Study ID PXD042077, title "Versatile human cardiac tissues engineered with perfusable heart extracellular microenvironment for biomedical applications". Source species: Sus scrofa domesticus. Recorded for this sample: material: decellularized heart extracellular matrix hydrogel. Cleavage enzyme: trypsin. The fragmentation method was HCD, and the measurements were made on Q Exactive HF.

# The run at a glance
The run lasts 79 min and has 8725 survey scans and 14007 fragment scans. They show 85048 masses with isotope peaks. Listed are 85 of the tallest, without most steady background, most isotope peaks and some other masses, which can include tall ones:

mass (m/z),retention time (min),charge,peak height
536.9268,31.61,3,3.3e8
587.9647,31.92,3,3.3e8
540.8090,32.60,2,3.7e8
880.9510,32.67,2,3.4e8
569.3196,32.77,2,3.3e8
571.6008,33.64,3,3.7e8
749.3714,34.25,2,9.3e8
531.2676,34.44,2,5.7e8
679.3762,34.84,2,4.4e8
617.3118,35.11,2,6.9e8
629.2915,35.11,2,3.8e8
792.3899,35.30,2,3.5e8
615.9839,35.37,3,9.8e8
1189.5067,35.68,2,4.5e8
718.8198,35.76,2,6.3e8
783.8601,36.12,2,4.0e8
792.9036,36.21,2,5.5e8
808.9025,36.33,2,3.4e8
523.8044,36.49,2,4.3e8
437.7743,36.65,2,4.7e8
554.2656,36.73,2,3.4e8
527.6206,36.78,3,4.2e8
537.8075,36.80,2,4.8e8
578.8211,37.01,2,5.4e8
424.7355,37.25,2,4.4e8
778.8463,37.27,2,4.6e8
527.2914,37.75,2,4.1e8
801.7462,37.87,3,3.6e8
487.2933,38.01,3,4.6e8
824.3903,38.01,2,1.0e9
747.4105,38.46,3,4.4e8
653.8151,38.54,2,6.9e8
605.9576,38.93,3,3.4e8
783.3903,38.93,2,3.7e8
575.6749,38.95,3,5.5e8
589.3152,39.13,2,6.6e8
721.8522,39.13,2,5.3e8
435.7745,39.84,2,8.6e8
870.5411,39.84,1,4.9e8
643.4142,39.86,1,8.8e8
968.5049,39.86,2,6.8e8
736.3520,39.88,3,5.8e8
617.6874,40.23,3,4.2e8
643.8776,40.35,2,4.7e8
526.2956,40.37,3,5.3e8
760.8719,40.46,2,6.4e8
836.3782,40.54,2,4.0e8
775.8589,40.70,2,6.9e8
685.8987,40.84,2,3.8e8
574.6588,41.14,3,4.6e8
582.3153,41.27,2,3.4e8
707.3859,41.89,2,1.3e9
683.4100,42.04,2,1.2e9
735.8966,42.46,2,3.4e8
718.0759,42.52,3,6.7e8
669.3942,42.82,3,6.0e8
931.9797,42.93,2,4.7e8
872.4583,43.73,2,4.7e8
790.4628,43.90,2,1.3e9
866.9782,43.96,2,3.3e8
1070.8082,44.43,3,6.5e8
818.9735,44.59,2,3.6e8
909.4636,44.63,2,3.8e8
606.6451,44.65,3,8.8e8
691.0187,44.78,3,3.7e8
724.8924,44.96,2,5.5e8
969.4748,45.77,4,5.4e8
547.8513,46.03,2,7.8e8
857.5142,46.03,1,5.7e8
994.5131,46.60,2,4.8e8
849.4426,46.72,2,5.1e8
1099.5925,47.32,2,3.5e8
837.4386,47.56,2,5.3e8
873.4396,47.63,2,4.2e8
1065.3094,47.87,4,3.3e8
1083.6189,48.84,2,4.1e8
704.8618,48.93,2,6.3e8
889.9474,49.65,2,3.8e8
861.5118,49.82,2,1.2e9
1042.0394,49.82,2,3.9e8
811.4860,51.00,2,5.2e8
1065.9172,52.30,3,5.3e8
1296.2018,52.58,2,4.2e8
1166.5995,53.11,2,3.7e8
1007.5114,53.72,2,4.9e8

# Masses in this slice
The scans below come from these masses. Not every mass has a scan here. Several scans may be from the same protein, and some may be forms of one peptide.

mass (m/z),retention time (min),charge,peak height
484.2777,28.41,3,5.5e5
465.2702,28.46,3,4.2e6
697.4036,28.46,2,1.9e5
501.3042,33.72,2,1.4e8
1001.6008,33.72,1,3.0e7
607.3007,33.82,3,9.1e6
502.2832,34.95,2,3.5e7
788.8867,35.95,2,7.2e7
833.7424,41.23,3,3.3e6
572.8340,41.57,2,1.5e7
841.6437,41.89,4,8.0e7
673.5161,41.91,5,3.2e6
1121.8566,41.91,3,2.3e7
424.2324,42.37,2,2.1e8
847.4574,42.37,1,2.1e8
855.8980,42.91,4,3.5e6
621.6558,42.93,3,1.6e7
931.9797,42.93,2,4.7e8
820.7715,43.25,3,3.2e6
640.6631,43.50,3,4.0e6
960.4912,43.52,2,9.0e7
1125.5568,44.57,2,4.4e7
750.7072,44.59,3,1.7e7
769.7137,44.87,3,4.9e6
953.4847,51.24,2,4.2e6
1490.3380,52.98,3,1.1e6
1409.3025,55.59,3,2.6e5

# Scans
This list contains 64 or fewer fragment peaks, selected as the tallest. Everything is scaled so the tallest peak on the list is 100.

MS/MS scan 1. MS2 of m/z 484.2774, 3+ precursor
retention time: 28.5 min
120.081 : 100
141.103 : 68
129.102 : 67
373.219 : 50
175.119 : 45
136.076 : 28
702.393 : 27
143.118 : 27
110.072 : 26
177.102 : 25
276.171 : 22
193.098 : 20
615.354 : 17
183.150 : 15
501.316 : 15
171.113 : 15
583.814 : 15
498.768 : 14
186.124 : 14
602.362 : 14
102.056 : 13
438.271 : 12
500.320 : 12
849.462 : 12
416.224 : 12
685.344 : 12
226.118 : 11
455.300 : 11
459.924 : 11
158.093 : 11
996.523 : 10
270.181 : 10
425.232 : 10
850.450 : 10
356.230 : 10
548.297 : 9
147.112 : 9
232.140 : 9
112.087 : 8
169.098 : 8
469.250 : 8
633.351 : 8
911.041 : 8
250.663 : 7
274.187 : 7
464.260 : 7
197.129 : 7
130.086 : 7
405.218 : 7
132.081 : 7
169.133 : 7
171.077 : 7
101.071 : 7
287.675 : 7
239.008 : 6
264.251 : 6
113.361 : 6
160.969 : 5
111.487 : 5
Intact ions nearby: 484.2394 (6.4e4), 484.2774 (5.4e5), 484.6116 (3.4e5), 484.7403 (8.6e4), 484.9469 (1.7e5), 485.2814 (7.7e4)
Fragment assignments: 175.119 [y1], 276.171 [y2], 373.219 [y3], 501.316 [y4], 615.354 [y5], 702.393 [y6], 849.462 [y7], 425.232 [y7^2], 996.523 [y8], 498.768 [y8^2], 548.297 [y9^2], 583.814 [y10^2], 633.351 [y11^2], 186.124 [b1], 356.230 [b3], 455.300 [b4], 602.362 [b5], 158.093 [y1-NH3], 416.224 [y7-H2O^2], 438.271 [b4-NH3], 143.118 [internal VA-CO], 171.113 [internal VA], 270.181 [internal VAV], 112.087 [imm. R-NH3], 120.081 [imm. F]
Interpretation: (+57.02)-KVAVFFSNKPTR 90%
From: Collagen alpha-3(VI) chain (COL6A3, A0A8D0XST9)

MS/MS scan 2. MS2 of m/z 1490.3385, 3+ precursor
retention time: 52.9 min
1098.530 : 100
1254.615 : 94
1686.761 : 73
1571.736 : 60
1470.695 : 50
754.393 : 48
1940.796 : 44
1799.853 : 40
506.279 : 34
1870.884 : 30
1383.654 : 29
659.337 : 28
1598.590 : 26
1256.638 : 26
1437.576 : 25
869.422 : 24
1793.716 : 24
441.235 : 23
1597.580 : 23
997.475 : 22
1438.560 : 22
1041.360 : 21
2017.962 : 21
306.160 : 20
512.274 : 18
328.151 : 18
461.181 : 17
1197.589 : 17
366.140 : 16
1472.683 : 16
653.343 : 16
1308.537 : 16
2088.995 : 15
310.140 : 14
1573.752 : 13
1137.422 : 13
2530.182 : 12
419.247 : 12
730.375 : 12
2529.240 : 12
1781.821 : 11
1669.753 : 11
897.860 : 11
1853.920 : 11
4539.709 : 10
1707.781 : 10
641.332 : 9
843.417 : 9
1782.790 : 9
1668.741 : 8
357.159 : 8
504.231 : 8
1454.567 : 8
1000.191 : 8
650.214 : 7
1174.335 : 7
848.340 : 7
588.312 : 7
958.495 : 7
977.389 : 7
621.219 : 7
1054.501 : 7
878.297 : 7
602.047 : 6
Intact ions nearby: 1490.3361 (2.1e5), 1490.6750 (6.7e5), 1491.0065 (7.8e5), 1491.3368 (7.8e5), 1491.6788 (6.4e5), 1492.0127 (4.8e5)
Fragment assignments: 306.160 [y2], 419.247 [y3], 506.279 [y4], 653.343 [y5], 754.393 [y6], 869.422 [y7], 997.475 [y8], 1098.530 [y9], 1197.589 [y10], 1254.615 [y11], 1383.654 [y12], 1470.695 [y13], 1571.736 [y14], 1686.761 [y15], 1799.853 [y16], 1870.884 [y17], 2017.962 [y18], 2088.995 [y19], 2529.240 [y23], 461.181 [b3], 878.297 [b6], 1041.360 [b7], 1308.537 [b10], 1437.576 [b11], 1597.580 [b12], 1793.716 [b14], 1940.796 [b15], 1668.741 [y15-H2O], 1669.753 [y15-NH3], 1781.821 [y16-H2O], 310.140 [internal PTE-H2O], 328.151 [internal PTE], 357.159 [internal C(+57.02)PV], 441.235 [internal PTEL], 504.231 [internal C(+57.02)PVF], 512.274 [internal PTELA], 659.337 [internal PTELAF], 1598.590 [b12 isotope]
Interpretation: (+57.02)-DKC(+57.02)PC(+57.02)C(+57.02)YGPLEC(+57.02)PVFPTELAFALDTSEGVTQDTFSLMR 30% or DK(+57.02)C(+57.02)PC(+57.02)C(+57.02)YGPLEC(+57.02)PVFPTELAFALDTSEGVTQDTFSLMR 30% or D(+57.02)KC(+57.02)PC(+57.02)C(+57.02)YGPLEC(+57.02)PVFPTELAFALDTSEGVTQDTFSLMR 10%
The doubt is over which residue is modified.
From: Collagen alpha-3(VI) chain (COL6A3, A0A8D0XST9), if the peptide is right

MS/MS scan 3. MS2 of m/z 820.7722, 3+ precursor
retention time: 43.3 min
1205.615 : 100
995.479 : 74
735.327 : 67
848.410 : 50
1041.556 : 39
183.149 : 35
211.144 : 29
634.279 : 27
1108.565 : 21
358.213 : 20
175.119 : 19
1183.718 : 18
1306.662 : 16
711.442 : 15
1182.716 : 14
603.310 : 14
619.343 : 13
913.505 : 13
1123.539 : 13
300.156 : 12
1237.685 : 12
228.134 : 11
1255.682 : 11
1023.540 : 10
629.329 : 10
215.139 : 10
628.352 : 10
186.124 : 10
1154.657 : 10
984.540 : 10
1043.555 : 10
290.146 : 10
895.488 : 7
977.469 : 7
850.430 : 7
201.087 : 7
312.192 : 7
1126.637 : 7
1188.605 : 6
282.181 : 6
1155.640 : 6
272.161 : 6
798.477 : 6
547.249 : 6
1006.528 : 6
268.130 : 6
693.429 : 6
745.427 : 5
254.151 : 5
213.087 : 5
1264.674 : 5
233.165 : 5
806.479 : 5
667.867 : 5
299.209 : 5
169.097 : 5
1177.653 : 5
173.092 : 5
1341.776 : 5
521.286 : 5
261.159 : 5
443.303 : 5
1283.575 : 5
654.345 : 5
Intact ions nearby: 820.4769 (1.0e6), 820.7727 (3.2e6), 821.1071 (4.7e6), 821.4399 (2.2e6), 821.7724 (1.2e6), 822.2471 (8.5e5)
Fragment assignments: 175.119 [y1], 290.146 [y2], 547.249 [y4], 634.279 [y5], 735.327 [y6], 848.410 [y7], 995.479 [y8], 1108.565 [y9], 1205.615 [y10], 603.310 [y10^2], 1306.662 [y11], 201.087 [b2], 300.156 [b3], 711.442 [b6], 798.477 [b7], 913.505 [b8], 984.540 [b9], 1041.556 [b10], 521.286 [b10^2], 1154.657 [b11], 1255.682 [b12], 628.352 [b12^2], 977.469 [y8-H2O], 1188.605 [y10-NH3], 693.429 [b6-H2O], 895.488 [b8-H2O], 1023.540 [b10-H2O], 1237.685 [b12-H2O], 619.343 [b12-H2O^2], 667.867 [b13-H2O^2], 173.092 [a2], 272.161 [a3], 183.149 [internal PL-CO], 211.144 [internal PL], 215.139 [internal IT], 233.165 [internal LF-CO], 261.159 [internal LF], 299.209 [internal LK(+57.02)], 312.192 [internal ITP], 358.213 [internal PLF]
Interpretation: EAVLK(+57.02)LSDAGITPLFLTSQEDR 70%
From: Collagen alpha-3(VI) chain (COL6A3, A0A8D0XST9), if the peptide is right

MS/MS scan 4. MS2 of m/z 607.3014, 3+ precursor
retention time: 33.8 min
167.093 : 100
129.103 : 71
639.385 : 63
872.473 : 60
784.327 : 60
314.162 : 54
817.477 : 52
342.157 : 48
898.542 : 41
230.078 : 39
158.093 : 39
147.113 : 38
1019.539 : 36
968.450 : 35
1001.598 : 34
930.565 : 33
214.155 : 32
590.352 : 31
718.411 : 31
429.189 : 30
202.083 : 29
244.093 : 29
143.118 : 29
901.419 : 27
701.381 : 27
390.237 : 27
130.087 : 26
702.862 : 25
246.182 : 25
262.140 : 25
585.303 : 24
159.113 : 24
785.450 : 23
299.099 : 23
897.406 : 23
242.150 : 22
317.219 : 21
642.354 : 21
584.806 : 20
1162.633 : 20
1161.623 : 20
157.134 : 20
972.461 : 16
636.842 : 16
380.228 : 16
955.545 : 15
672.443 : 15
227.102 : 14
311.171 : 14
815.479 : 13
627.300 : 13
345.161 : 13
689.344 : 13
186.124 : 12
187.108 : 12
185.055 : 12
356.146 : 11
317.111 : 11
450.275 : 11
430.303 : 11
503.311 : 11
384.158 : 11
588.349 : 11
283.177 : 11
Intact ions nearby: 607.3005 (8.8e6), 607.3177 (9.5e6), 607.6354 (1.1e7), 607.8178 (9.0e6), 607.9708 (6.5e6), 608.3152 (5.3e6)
Fragment assignments: 147.113 [y1], 262.140 [y2], 390.237 [y3], 590.352 [y5], 718.411 [y6], 817.477 [y7], 930.565 [y8], 1001.598 [y9], 1161.623 [y10], 702.862 [y12^2], 230.078 [b2], 317.111 [b3], 129.103 [y1-H2O], 130.087 [y1-NH3], 187.108 [y3-NH3^2], 701.381 [y6-NH3], 636.842 [y11-NH3^2], 299.099 [b3-H2O], 202.083 [a2], 345.161 [internal C(+57.02)AL], 1162.633 [y10 isotope]
Interpretation: (+57.02)-GDSVDQC(+57.02)ALVQSIKDK 70%
From: Collagen alpha-3(VI) chain (COL6A3, A0A8D0XST9), if the peptide is right

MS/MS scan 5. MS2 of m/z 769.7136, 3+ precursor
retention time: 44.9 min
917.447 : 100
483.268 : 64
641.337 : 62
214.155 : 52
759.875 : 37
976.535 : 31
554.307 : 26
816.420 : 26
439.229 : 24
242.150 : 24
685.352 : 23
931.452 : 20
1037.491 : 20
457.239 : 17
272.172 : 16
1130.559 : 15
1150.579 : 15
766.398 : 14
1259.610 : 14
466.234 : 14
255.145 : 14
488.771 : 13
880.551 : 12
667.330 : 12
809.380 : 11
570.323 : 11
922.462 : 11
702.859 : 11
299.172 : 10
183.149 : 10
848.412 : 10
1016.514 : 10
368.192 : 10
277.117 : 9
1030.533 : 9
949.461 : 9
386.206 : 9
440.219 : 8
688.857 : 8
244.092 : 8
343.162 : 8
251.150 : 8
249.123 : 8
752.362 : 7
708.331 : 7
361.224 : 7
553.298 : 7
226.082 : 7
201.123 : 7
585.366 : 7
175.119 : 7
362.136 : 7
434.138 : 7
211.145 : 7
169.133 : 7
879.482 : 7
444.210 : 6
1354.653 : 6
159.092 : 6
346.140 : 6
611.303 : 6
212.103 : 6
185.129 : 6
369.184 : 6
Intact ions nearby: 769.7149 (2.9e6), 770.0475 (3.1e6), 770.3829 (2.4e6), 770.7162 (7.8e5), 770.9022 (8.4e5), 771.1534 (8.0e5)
Fragment assignments: 175.119 [y1], 272.172 [y2], 483.268 [y4], 554.307 [y5], 641.337 [y6], 917.447 [y8], 1016.514 [y9], 1130.559 [y10], 1259.610 [y11], 242.150 [b2], 299.172 [b3], 386.206 [b4], 457.239 [b5], 570.323 [b6], 685.352 [b7], 848.412 [b8], 949.461 [b9], 255.145 [y2-NH3], 369.184 [y3-NH3], 752.362 [y7-H2O], 368.192 [b4-H2O], 439.229 [b5-H2O], 931.452 [b9-H2O], 214.155 [a2], 185.129 [internal AI], 201.123 [internal TV], 212.103 [internal PN], 226.082 [internal EN-H2O], 244.092 [internal EN], 249.123 [internal FE-CO], 277.117 [internal FE], 343.162 [internal VEN], 444.210 [internal TVEN]
Interpretation: (+57.02)-ALGSAIDYTVENVFESAPNPR 65%
From: Collagen alpha-3(VI) chain (COL6A3, A0A8D0XST9), if the peptide is right

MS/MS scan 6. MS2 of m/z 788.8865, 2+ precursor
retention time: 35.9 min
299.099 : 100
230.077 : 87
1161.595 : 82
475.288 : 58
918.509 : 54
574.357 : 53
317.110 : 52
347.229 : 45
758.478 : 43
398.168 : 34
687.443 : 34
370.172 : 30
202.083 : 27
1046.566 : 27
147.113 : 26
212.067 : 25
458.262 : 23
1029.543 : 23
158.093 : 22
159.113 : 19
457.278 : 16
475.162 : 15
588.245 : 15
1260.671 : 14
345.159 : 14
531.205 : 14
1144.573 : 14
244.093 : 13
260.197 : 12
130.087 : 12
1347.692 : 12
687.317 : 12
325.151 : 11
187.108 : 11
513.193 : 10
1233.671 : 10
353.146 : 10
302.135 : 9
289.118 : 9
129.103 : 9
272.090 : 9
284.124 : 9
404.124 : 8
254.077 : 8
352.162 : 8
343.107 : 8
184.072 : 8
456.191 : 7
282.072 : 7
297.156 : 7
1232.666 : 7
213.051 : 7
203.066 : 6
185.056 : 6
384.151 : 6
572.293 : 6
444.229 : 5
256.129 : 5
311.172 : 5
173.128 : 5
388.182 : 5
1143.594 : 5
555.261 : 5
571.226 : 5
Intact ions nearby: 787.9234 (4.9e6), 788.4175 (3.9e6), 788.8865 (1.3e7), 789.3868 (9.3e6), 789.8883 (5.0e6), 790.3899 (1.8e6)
Fragment assignments: 147.113 [y1], 260.197 [y2], 347.229 [y3], 475.288 [y4], 574.357 [y5], 687.443 [y6], 758.478 [y7], 918.509 [y8], 1046.566 [y9], 1161.595 [y10], 1260.671 [y11], 1347.692 [y12], 230.077 [b2], 317.110 [b3], 531.205 [b5], 129.103 [y1-H2O], 130.087 [y1-NH3], 457.278 [y4-H2O], 458.262 [y4-NH3], 1029.543 [y9-NH3], 1143.594 [y10-H2O], 1144.573 [y10-NH3], 572.293 [y10-H2O^2], 212.067 [b2-H2O], 299.099 [b3-H2O], 398.168 [b4-H2O], 513.193 [b5-H2O], 202.083 [a2], 289.118 [a3], 159.113 [internal SV-CO], 185.056 [internal DS-H2O], 187.108 [internal SV], 203.066 [internal DS], 244.093 [internal DQ], 284.124 [internal DSV-H2O], 302.135 [internal DSV], 345.159 [internal C(+57.02)AL], 404.124 [internal DQC(+57.02)], 444.229 [internal C(+57.02)ALV], 475.162 [internal DQC(+57.02)A]
Interpretation: (+57.02)-GDSVDQC(+57.02)ALVQSIK 70%
From: Collagen alpha-3(VI) chain (COL6A3, A0A8D0XST9), if the peptide is right

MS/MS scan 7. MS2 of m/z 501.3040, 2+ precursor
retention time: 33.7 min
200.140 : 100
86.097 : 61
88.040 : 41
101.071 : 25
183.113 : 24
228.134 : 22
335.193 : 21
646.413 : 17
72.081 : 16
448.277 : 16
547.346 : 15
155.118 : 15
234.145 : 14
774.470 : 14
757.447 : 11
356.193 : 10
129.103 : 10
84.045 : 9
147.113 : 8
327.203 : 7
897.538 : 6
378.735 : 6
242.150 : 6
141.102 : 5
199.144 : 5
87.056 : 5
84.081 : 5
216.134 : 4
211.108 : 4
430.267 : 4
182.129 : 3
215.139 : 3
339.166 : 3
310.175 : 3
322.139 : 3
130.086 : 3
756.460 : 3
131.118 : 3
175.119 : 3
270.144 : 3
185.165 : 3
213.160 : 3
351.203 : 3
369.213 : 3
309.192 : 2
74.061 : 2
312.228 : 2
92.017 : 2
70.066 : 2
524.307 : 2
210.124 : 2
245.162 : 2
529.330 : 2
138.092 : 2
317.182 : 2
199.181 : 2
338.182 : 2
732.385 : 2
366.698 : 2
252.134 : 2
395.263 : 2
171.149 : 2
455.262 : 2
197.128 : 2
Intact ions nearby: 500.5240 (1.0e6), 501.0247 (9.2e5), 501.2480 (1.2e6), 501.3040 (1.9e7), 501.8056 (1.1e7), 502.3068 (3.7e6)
Fragment assignments: 147.113 [y1], 234.145 [y2], 335.193 [y3], 448.277 [y4], 547.346 [y5], 646.413 [y6], 774.470 [y7], 228.134 [b2], 356.193 [b3], 455.262 [b4], 129.103 [y1-H2O], 130.086 [y1-NH3], 216.134 [y2-H2O], 317.182 [y3-H2O], 430.267 [y4-H2O], 529.330 [y5-H2O], 756.460 [y7-H2O], 757.447 [y7-NH3], 378.735 [y7-H2O^2], 210.124 [b2-H2O], 211.108 [b2-NH3], 338.182 [b3-H2O], 339.166 [b3-NH3], 87.056 [a1], 200.140 [a2], 171.149 [internal VV-CO], 185.165 [internal VL-CO], 197.128 [internal LT-H2O], 199.144 [internal VV], 213.160 [internal VL], 215.139 [internal LT], 242.150 [internal LQ], 312.228 [internal VVL], 327.203 [internal QVV], 72.081 [imm. V], 74.061 [imm. T], 84.045 [imm. Q-NH3], 84.081 [imm. K-NH3], 86.097 [imm. L/I], 101.071 [imm. Q]
Interpretation: NLQVVLTSK 99%
From: Collagen alpha-3(VI) chain (COL6A3, A0A8D0XST9)

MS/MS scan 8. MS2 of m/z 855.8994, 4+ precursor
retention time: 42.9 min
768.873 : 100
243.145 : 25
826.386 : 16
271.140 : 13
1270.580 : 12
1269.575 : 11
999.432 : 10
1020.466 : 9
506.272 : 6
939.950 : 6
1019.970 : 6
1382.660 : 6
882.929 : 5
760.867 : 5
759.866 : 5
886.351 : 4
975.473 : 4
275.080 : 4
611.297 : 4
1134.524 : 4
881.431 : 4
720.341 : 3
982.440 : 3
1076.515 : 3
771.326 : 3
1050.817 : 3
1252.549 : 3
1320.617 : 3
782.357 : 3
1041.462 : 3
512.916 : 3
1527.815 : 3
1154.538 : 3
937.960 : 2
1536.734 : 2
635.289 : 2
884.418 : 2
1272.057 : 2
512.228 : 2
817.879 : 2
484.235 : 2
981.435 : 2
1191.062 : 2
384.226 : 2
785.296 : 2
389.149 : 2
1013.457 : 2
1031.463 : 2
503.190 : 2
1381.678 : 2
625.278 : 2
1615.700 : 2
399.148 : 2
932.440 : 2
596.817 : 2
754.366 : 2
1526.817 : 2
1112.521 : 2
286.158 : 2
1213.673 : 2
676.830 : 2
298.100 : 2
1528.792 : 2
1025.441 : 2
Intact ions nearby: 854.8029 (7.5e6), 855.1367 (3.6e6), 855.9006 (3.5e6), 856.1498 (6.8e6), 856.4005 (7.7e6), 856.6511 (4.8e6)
Fragment assignments: 506.272 [y4], 596.817 [y10^2], 676.830 [y11^2], 720.341 [y12^2], 1536.734 [y13], 768.873 [y13^2], 512.916 [y13^3], 826.386 [y14^2], 882.929 [y15^2], 939.950 [y16^2], 1019.970 [y17^2], 1076.515 [y18^2], 1270.580 [y21^2], 1050.817 [y26^3], 271.140 [b2], 384.226 [b3], 782.357 [b6], 881.431 [b7], 1041.462 [b8], 1154.538 [b9], 1269.575 [b10], 635.289 [b10^2], 1382.660 [b11], 975.473 [y8-NH3], 759.866 [y13-H2O^2], 817.879 [y14-NH3^2], 512.228 [b8-H2O^2], 1252.549 [b10-NH3], 982.440 [b16-H2O^2], 243.145 [a2], 754.366 [a6], 275.080 [internal C(+57.02)N], 389.149 [internal C(+57.02)LD], 399.148 [internal TC(+57.02)H], 503.190 [internal DIC(+57.02)N], 1020.466 [y17^2 isotope]
Interpretation: (+57.02)-NVLTC(+57.02)HVC(+57.02)LDIC(+57.02)NIDPSC(+57.02)SLGSWRPSFR 70%
From: Collagen alpha-3(VI) chain (COL6A3, A0A8D0XST9), if the peptide is right

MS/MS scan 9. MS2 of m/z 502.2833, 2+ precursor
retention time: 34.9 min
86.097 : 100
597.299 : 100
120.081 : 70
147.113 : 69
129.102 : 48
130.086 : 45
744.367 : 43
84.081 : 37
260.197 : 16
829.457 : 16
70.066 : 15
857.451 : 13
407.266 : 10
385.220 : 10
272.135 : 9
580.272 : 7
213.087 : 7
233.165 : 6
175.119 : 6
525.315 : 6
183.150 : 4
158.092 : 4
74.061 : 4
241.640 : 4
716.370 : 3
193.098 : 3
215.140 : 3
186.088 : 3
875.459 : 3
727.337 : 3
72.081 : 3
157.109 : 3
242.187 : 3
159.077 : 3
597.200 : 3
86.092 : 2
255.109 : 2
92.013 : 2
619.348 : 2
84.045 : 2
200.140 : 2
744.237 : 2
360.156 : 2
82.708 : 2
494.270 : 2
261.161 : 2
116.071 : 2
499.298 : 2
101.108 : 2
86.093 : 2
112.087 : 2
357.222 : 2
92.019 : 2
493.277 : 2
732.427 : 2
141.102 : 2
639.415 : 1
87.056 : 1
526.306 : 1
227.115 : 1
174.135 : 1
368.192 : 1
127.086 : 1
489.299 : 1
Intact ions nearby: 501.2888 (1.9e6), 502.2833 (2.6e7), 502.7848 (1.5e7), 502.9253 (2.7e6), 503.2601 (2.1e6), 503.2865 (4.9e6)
Fragment assignments: 147.113 [y1], 260.197 [y2], 407.266 [y3], 619.348 [y5], 732.427 [y6], 272.135 [b2], 385.220 [b3], 241.640 [b4^2], 597.299 [b5], 744.367 [b6], 857.451 [b7], 129.102 [y1-H2O], 130.086 [y1-NH3], 242.187 [y2-H2O], 255.109 [b2-NH3], 368.192 [b3-NH3], 580.272 [b5-NH3], 727.337 [b6-NH3], 357.222 [a3], 716.370 [a6], 829.457 [a7], 493.277 [precursor-H2O^2], 213.087 [internal PD], 233.165 [internal FL-CO], 261.161 [internal FL], 360.156 [internal PDF], 70.066 [imm. P], 84.081 [imm. K-NH3], 86.097 [imm. L/I], 101.108 [imm. K], 112.087 [imm. R-NH3], 120.081 [imm. F]
Interpretation: RDLPDFLK 99%
From: Collagen alpha-3(VI) chain (COL6A3, A0A8D0XST9)

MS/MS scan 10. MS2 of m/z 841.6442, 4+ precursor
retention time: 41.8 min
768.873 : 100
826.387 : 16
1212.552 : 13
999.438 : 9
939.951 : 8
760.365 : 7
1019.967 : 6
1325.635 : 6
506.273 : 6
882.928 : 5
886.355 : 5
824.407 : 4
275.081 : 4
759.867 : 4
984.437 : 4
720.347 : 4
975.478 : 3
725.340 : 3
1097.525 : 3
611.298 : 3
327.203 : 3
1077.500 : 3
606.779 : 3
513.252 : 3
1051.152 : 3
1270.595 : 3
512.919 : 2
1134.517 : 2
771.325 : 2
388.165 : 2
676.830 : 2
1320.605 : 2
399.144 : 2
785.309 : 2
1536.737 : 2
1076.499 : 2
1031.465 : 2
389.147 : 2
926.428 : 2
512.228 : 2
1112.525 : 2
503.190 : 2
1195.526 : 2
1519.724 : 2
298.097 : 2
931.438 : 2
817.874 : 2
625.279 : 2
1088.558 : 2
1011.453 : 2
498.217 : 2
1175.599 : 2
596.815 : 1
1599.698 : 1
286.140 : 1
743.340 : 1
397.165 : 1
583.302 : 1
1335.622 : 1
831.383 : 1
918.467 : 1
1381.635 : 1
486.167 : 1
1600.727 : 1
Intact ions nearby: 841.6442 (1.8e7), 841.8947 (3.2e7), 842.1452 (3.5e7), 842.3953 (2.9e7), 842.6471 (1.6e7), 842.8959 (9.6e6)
Fragment assignments: 506.273 [y4], 596.815 [y10^2], 676.830 [y11^2], 720.347 [y12^2], 1536.737 [y13], 768.873 [y13^2], 512.919 [y13^3], 826.387 [y14^2], 882.928 [y15^2], 939.951 [y16^2], 1019.967 [y17^2], 1076.499 [y18^2], 327.203 [b3], 725.340 [b6], 824.407 [b7], 984.437 [b8], 1097.525 [b9], 1212.552 [b10], 606.779 [b10^2], 1325.635 [b11], 743.340 [b12^2], 1599.698 [b13], 918.467 [y7-NH3], 975.478 [y8-NH3], 1088.558 [y9-NH3], 1175.599 [y10-NH3], 1335.622 [y11-NH3], 1519.724 [y13-NH3], 759.867 [y13-H2O^2], 760.365 [y13-NH3^2], 817.874 [y14-NH3^2], 931.438 [y16-NH3^2], 1011.453 [y17-NH3^2], 1195.526 [b10-NH3], 275.081 [internal C(+57.02)N], 298.097 [internal C(+57.02)H], 388.165 [internal IC(+57.02)N], 389.147 [internal C(+57.02)LD], 397.165 [internal C(+57.02)HV], 399.144 [internal TC(+57.02)H], 498.217 [internal TC(+57.02)HV], 503.190 [internal DIC(+57.02)N], 512.228 [internal LTC(+57.02)H], 513.252 [y13^3 isotope]
Interpretation: NVLTC(+57.02)HVC(+57.02)LDIC(+57.02)NIDPSC(+57.02)SLGSWRPSFR 99%
From: Collagen alpha-3(VI) chain (COL6A3, A0A8D0XST9)

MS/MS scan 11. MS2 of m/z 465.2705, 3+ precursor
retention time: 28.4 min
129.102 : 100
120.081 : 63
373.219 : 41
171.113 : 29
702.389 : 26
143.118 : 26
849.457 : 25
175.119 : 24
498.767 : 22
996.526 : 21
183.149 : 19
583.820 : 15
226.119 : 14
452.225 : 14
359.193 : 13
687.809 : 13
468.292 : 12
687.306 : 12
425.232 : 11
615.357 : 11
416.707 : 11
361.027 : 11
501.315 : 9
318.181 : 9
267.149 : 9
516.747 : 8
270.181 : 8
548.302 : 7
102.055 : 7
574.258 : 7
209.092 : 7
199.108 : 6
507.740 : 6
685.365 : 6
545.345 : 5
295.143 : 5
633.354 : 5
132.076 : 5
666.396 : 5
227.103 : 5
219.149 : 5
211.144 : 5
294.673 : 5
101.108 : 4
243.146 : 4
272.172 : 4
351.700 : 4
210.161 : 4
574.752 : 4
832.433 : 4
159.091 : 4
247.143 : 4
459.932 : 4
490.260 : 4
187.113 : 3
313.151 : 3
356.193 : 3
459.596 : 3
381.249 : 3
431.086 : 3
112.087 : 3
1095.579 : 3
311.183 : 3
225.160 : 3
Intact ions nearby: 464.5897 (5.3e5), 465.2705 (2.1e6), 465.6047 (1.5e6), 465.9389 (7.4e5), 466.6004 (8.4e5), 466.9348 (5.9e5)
Relative to scan 1, this peptide measures about 57.02 Da lighter. Shared peaks include scan 1's y6, y7, y7^2, y8, y8^2, y9^2, y10^2 and y11^2. Shifted by that mass: scan 1's b5 to 545.345.
Fragment assignments: 175.119 [y1], 373.219 [y3], 187.113 [y3^2], 501.315 [y4], 615.357 [y5], 702.389 [y6], 351.700 [y6^2], 849.457 [y7], 425.232 [y7^2], 996.526 [y8], 498.767 [y8^2], 548.302 [y9^2], 583.820 [y10^2], 633.354 [y11^2], 545.345 [b5], 356.193 [y3-NH3], 685.365 [y6-NH3], 832.433 [y7-NH3], 210.161 [b2-H2O], 211.144 [b2-NH3], 381.249 [b4-NH3], 101.108 [a1], 459.596 [precursor-NH3^3], 143.118 [internal VA-CO], 171.113 [internal VA], 199.108 [internal PT], 219.149 [internal VF-CO], 243.146 [internal NK], 247.143 [internal VF], 267.149 [internal FF-CO], 270.181 [internal VAV], 295.143 [internal FF], 318.181 [internal AVF], 112.087 [imm. R-NH3], 120.081 [imm. F], 459.932 [precursor-NH3^3 isotope]
Interpretation: KVAVFFSNKPTR 99%
From: Collagen alpha-3(VI) chain (COL6A3, A0A8D0XST9)

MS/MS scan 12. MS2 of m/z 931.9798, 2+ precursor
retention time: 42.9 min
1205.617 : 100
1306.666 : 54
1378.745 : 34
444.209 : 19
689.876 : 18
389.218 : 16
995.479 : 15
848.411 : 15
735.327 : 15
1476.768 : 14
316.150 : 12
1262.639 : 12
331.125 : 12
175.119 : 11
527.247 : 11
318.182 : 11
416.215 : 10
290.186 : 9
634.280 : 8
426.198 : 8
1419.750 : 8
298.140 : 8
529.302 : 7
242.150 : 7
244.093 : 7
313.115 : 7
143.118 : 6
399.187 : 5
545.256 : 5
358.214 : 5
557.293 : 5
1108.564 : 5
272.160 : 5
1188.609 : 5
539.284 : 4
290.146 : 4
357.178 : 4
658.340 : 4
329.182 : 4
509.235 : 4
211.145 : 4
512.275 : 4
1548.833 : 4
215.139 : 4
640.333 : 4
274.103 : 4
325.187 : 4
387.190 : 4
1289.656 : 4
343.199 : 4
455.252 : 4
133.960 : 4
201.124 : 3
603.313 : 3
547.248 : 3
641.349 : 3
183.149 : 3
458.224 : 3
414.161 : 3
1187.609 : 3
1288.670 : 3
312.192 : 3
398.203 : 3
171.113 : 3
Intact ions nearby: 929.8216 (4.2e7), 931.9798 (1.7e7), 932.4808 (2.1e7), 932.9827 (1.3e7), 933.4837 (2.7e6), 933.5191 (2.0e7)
Fragment assignments: 175.119 [y1], 290.146 [y2], 547.248 [y4], 634.280 [y5], 735.327 [y6], 848.411 [y7], 995.479 [y8], 1108.564 [y9], 1205.617 [y10], 603.313 [y10^2], 1306.666 [y11], 1419.750 [y12], 1476.768 [y13], 201.124 [b2], 316.150 [b3], 387.190 [b4], 444.209 [b5], 557.293 [b6], 658.340 [b7], 1187.609 [y10-H2O], 298.140 [b3-H2O], 426.198 [b5-H2O], 539.284 [b6-H2O], 640.333 [b7-H2O], 416.215 [a5], 529.302 [a6], 143.118 [internal GI-CO], 171.113 [internal GI], 183.149 [internal PL-CO], 211.145 [internal PL], 215.139 [internal IT], 242.150 [internal AGI], 244.093 [internal DAG], 272.160 [internal GIT], 274.103 [internal SDA], 312.192 [internal ITP], 331.125 [internal SDAG], 343.199 [internal AGIT], 357.178 [internal DAGI], 358.214 [internal PLF]
Interpretation: LSDAGITPLFLTSQEDR 99%
From: Collagen alpha-3(VI) chain (COL6A3, A0A8D0XST9)

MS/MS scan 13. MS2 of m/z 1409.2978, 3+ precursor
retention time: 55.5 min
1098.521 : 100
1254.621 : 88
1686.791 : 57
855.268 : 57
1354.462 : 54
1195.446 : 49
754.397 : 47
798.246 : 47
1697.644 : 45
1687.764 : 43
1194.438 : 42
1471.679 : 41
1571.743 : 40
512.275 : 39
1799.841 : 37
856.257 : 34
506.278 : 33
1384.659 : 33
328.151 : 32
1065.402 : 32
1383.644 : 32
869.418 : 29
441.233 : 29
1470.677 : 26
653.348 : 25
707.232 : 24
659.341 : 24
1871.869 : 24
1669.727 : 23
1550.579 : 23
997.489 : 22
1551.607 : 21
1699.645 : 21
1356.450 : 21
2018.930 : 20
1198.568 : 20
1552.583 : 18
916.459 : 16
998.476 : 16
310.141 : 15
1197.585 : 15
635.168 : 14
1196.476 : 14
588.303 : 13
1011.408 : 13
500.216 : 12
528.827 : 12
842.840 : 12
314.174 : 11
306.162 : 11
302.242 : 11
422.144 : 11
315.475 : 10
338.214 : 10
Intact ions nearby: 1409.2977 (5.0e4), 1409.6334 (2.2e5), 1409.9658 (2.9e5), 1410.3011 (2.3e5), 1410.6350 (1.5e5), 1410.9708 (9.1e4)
Fragment assignments: 306.162 [y2], 506.278 [y4], 653.348 [y5], 754.397 [y6], 869.418 [y7], 997.489 [y8], 1098.521 [y9], 1197.585 [y10], 1254.621 [y11], 1383.644 [y12], 1470.677 [y13], 1571.743 [y14], 1686.791 [y15], 1799.841 [y16], 635.168 [b4], 798.246 [b5], 855.268 [b6], 1065.402 [b8], 1194.438 [b9], 1354.462 [b10], 1550.579 [b12], 1697.644 [b13], 1669.727 [y15-NH3], 310.141 [internal PTE-H2O], 314.174 [internal ELA], 328.151 [internal PTE], 441.233 [internal PTEL], 500.216 [internal PLEC(+57.02)], 512.275 [internal PTELA], 659.341 [internal PTELAF], 1195.446 [b9 isotope], 1384.659 [y12 isotope], 1471.679 [y13 isotope]
Interpretation: (+57.02)-C(+57.02)PC(+57.02)C(+57.02)YGPLEC(+57.02)PVFPTELAFALDTSEGVTQDTFSLMR 60%
From: Collagen alpha-3(VI) chain (COL6A3, A0A8D0XST9), if the peptide is right

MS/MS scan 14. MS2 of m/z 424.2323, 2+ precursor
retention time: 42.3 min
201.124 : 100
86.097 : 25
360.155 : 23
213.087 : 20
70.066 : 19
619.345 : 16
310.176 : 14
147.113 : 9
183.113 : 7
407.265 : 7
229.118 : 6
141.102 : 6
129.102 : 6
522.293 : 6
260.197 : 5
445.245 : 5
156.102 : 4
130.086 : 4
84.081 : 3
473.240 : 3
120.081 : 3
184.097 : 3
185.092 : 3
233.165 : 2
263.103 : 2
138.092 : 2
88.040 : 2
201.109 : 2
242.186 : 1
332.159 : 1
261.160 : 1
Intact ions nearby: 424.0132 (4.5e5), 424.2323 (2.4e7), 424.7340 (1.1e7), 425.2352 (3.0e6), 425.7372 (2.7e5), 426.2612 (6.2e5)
Compared with scan 9, this peptide measures about 156.10 Da lighter. The peaks in common include that scan's y1, y2, y3 and y5. Moved by the same mass: scan 9's b3 to 229.118 (b2 here).
Fragment assignments: 147.113 [y1], 260.197 [y2], 407.265 [y3], 522.293 [y4], 619.345 [y5], 310.176 [y5^2], 229.118 [b2], 129.102 [y1-H2O], 130.086 [y1-NH3], 242.186 [y2-H2O], 88.040 [a1], 201.124 [a2], 185.092 [internal PD-CO], 213.087 [internal PD], 233.165 [internal FL-CO], 261.160 [internal FL], 263.103 [internal DF], 360.155 [internal PDF], 473.240 [internal LPDF], 70.066 [imm. P], 84.081 [imm. K-NH3], 86.097 [imm. L/I], 120.081 [imm. F]
Interpretation: DLPDFLK 99%
From: Collagen alpha-3(VI) chain (COL6A3, A0A8D0XST9)

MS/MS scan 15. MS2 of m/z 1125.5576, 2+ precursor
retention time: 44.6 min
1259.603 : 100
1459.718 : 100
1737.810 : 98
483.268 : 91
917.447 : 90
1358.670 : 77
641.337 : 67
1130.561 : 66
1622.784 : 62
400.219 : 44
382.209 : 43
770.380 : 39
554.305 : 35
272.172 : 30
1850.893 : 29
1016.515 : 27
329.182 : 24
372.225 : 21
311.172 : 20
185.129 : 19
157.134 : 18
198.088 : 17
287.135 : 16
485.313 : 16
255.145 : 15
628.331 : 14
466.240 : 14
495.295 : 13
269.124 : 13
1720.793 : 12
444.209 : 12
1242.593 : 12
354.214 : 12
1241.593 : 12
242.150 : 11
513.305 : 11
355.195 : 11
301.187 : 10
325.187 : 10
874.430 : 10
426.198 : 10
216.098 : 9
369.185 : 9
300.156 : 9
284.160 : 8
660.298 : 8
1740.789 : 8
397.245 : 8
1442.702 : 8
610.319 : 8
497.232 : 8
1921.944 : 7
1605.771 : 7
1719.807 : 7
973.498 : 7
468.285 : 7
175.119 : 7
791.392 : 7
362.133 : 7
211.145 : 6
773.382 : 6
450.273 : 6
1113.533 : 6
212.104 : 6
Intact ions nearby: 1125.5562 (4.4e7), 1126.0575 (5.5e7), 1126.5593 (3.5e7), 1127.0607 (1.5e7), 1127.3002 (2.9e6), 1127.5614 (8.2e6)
Fragment assignments: 175.119 [y1], 272.172 [y2], 483.268 [y4], 554.305 [y5], 641.337 [y6], 770.380 [y7], 917.447 [y8], 1016.515 [y9], 1130.561 [y10], 1259.603 [y11], 1358.670 [y12], 1459.718 [y13], 1622.784 [y14], 1737.810 [y15], 1850.893 [y16], 1921.944 [y17], 185.129 [b2], 242.150 [b3], 329.182 [b4], 400.219 [b5], 513.305 [b6], 628.331 [b7], 791.392 [b8], 255.145 [y2-NH3], 369.185 [y3-NH3], 466.240 [y4-NH3], 1113.533 [y10-NH3], 1241.593 [y11-H2O], 1442.702 [y13-NH3], 1719.807 [y15-H2O], 1720.793 [y15-NH3], 311.172 [b4-H2O], 382.209 [b5-H2O], 495.295 [b6-H2O], 610.319 [b7-H2O], 773.382 [b8-H2O], 874.430 [b9-H2O], 973.498 [b10-H2O], 157.134 [a2], 301.187 [a4], 372.225 [a5], 198.088 [internal GSA-H2O], 212.104 [internal PN], 216.098 [internal GSA], 300.156 [internal AID], 444.209 [internal TVEN], 1242.593 [y11-H2O isotope]
Interpretation: ALGSAIDYTVENVFESAPNPR 99%
From: Collagen alpha-3(VI) chain (COL6A3, A0A8D0XST9)

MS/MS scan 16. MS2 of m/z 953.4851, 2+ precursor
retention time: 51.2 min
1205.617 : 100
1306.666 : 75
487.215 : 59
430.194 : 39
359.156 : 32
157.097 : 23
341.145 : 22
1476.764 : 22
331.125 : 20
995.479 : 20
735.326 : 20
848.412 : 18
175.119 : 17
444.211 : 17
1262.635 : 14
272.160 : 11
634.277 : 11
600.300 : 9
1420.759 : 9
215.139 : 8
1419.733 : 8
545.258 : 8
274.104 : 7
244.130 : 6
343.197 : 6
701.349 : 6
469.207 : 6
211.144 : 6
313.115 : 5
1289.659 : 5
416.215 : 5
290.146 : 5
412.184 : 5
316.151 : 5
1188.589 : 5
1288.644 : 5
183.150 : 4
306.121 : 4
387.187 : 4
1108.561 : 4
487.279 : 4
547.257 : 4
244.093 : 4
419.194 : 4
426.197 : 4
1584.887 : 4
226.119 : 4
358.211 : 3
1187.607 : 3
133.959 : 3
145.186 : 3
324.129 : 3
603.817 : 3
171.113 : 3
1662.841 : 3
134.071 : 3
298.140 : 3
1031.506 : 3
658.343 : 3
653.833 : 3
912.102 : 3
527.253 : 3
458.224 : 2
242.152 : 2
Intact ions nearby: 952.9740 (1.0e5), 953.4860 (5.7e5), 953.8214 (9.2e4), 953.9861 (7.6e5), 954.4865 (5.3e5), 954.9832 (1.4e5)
Relative to scan 12, the neutral mass is about 43.01 Da heavier. Shared peaks include scan 12's y6, y7, y8, y9, y10, y11, y12 and y13. Shifted by that mass: scan 12's b2 to 244.130, b3 to 359.156, b4 to 430.194, b5 to 487.215, b6 to 600.300.
Fragment assignments: 175.119 [y1], 290.146 [y2], 419.194 [y3], 634.277 [y5], 735.326 [y6], 848.412 [y7], 995.479 [y8], 1108.561 [y9], 1205.617 [y10], 1306.666 [y11], 653.833 [y11^2], 1419.733 [y12], 1476.764 [y13], 1662.841 [y15], 157.097 [b1], 244.130 [b2], 359.156 [b3], 430.194 [b4], 487.215 [b5], 600.300 [b6], 701.349 [b7], 1187.607 [y10-H2O], 1188.589 [y10-NH3], 1288.644 [y11-H2O], 226.119 [b2-H2O], 341.145 [b3-H2O], 412.184 [b4-H2O], 469.207 [b5-H2O], 171.113 [internal GI], 183.150 [internal PL-CO], 211.144 [internal PL], 215.139 [internal IT], 242.152 [internal AGI], 244.093 [internal DAG], 272.160 [internal GIT], 274.104 [internal SDA], 331.125 [internal SDAG], 343.197 [internal AGIT], 358.211 [internal PLF], 1289.659 [y11-H2O isotope]
Interpretation: (+43.01)-LSDAGITPLFLTSQEDR 90%
From: Collagen alpha-3(VI) chain (COL6A3, A0A8D0XST9)

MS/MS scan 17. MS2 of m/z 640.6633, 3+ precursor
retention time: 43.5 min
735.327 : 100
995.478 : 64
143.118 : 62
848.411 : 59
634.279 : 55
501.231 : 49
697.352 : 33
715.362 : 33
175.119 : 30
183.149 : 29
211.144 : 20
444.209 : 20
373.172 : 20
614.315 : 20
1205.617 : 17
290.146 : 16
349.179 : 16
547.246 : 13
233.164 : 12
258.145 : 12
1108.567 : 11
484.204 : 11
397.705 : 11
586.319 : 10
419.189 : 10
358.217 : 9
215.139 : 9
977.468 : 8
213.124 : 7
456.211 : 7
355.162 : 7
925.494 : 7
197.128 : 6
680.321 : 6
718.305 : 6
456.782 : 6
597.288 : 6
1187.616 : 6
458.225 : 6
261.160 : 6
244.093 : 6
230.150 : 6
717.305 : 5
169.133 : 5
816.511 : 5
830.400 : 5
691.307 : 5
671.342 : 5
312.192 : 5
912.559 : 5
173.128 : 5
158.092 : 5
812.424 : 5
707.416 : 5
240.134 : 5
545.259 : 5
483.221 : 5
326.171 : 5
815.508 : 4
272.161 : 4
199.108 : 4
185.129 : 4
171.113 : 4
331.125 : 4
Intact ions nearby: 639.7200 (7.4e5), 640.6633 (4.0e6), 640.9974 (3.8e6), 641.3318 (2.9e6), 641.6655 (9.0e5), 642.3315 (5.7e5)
Against scan 12, this peptide measures about 57.02 Da heavier. Recurring here: that scan's y2, y4, y5, y6, y7, y8, y9 and y10. Shifted by that mass: that scan's b2 to 258.145, b3 to 373.172, b4 to 444.209, b5 to 501.231, b6 to 614.315.
Fragment assignments: 175.119 [y1], 290.146 [y2], 419.189 [y3], 547.246 [y4], 634.279 [y5], 735.327 [y6], 848.411 [y7], 995.478 [y8], 1108.567 [y9], 1205.617 [y10], 171.113 [b1], 258.145 [b2], 373.172 [b3], 444.209 [b4], 501.231 [b5], 614.315 [b6], 715.362 [b7], 925.494 [b9], 158.092 [y1-NH3], 718.305 [y6-NH3], 830.400 [y7-H2O], 977.468 [y8-H2O], 1187.616 [y10-H2O], 240.134 [b2-H2O], 355.162 [b3-H2O], 483.221 [b5-H2O], 697.352 [b7-H2O], 143.118 [a1], 230.150 [a2], 586.319 [a6], 183.149 [internal PL-CO], 197.128 [internal IT-H2O], 199.108 [internal TP], 211.144 [internal PL], 215.139 [internal IT], 233.164 [internal LF-CO], 244.093 [internal DAG], 261.160 [internal LF], 272.161 [internal GIT], 312.192 [internal ITP], 331.125 [internal SDAG]
Interpretation: (+57.02)-LSDAGITPLFLTSQEDR 85%
From: Collagen alpha-3(VI) chain (COL6A3, A0A8D0XST9)

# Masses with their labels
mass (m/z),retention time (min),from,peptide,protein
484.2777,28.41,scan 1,(+57.02)-KVAVFFSNKPTR,COL6A3
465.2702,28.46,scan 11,KVAVFFSNKPTR,COL6A3
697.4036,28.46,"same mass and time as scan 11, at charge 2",KVAVFFSNKPTR,COL6A3
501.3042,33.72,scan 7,NLQVVLTSK,COL6A3
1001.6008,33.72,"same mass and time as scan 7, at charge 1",NLQVVLTSK,COL6A3
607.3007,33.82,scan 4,(+57.02)-GDSVDQC(+57.02)ALVQSIKDK (uncertain),"COL6A3, if the peptide is right"
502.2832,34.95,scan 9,RDLPDFLK,COL6A3
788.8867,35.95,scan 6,(+57.02)-GDSVDQC(+57.02)ALVQSIK (uncertain),"COL6A3, if the peptide is right"
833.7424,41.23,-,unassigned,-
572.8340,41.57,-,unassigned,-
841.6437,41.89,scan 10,NVLTC(+57.02)HVC(+57.02)LDIC(+57.02)NIDPSC(+57.02)SLGSWRPSFR,COL6A3
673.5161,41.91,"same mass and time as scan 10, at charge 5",NVLTC(+57.02)HVC(+57.02)LDIC(+57.02)NIDPSC(+57.02)SLGSWRPSFR,COL6A3
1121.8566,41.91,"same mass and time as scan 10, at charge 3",NVLTC(+57.02)HVC(+57.02)LDIC(+57.02)NIDPSC(+57.02)SLGSWRPSFR,COL6A3
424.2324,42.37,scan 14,DLPDFLK,COL6A3
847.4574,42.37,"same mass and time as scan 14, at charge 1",DLPDFLK,COL6A3
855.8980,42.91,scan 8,(+57.02)-NVLTC(+57.02)HVC(+57.02)LDIC(+57.02)NIDPSC(+57.02)SLGSWRPSFR (uncertain),"COL6A3, if the peptide is right"
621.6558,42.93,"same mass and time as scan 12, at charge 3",LSDAGITPLFLTSQEDR,COL6A3
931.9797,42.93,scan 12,LSDAGITPLFLTSQEDR,COL6A3
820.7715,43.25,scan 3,EAVLK(+57.02)LSDAGITPLFLTSQEDR (uncertain),"COL6A3, if the peptide is right"
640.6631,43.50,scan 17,(+57.02)-LSDAGITPLFLTSQEDR,COL6A3
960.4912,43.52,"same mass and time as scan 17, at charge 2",(+57.02)-LSDAGITPLFLTSQEDR,COL6A3
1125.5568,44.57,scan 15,ALGSAIDYTVENVFESAPNPR,COL6A3
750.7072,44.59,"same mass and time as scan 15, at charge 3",ALGSAIDYTVENVFESAPNPR,COL6A3
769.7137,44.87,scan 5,(+57.02)-ALGSAIDYTVENVFESAPNPR (uncertain),"COL6A3, if the peptide is right"
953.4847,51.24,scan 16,(+43.01)-LSDAGITPLFLTSQEDR,COL6A3
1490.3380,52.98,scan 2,(+57.02)-DKC(+57.02)PC(+57.02)C(+57.02)YGPLEC(+57.02)PVFPTELAFALDTSEGVTQDTFSLMR (only a guess),"COL6A3, if the peptide is right"
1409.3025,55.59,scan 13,(+57.02)-C(+57.02)PC(+57.02)C(+57.02)YGPLEC(+57.02)PVFPTELAFALDTSEGVTQDTFSLMR (uncertain),"COL6A3, if the peptide is right"

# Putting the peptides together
- Scans 1, 7, 9, 10, 11, 12, 14, 15, 16 and 17: 7 peptides of Collagen alpha-3(VI) chain (COL6A3, A0A8D0XST9). These scans cover residues 2474-2482, 2509-2520, 2532-2548, 2571-2606 and 2713-2733 of its 3191 residues. Scans 2, 3, 4, 5, 6, 8 and 13 may belong here too.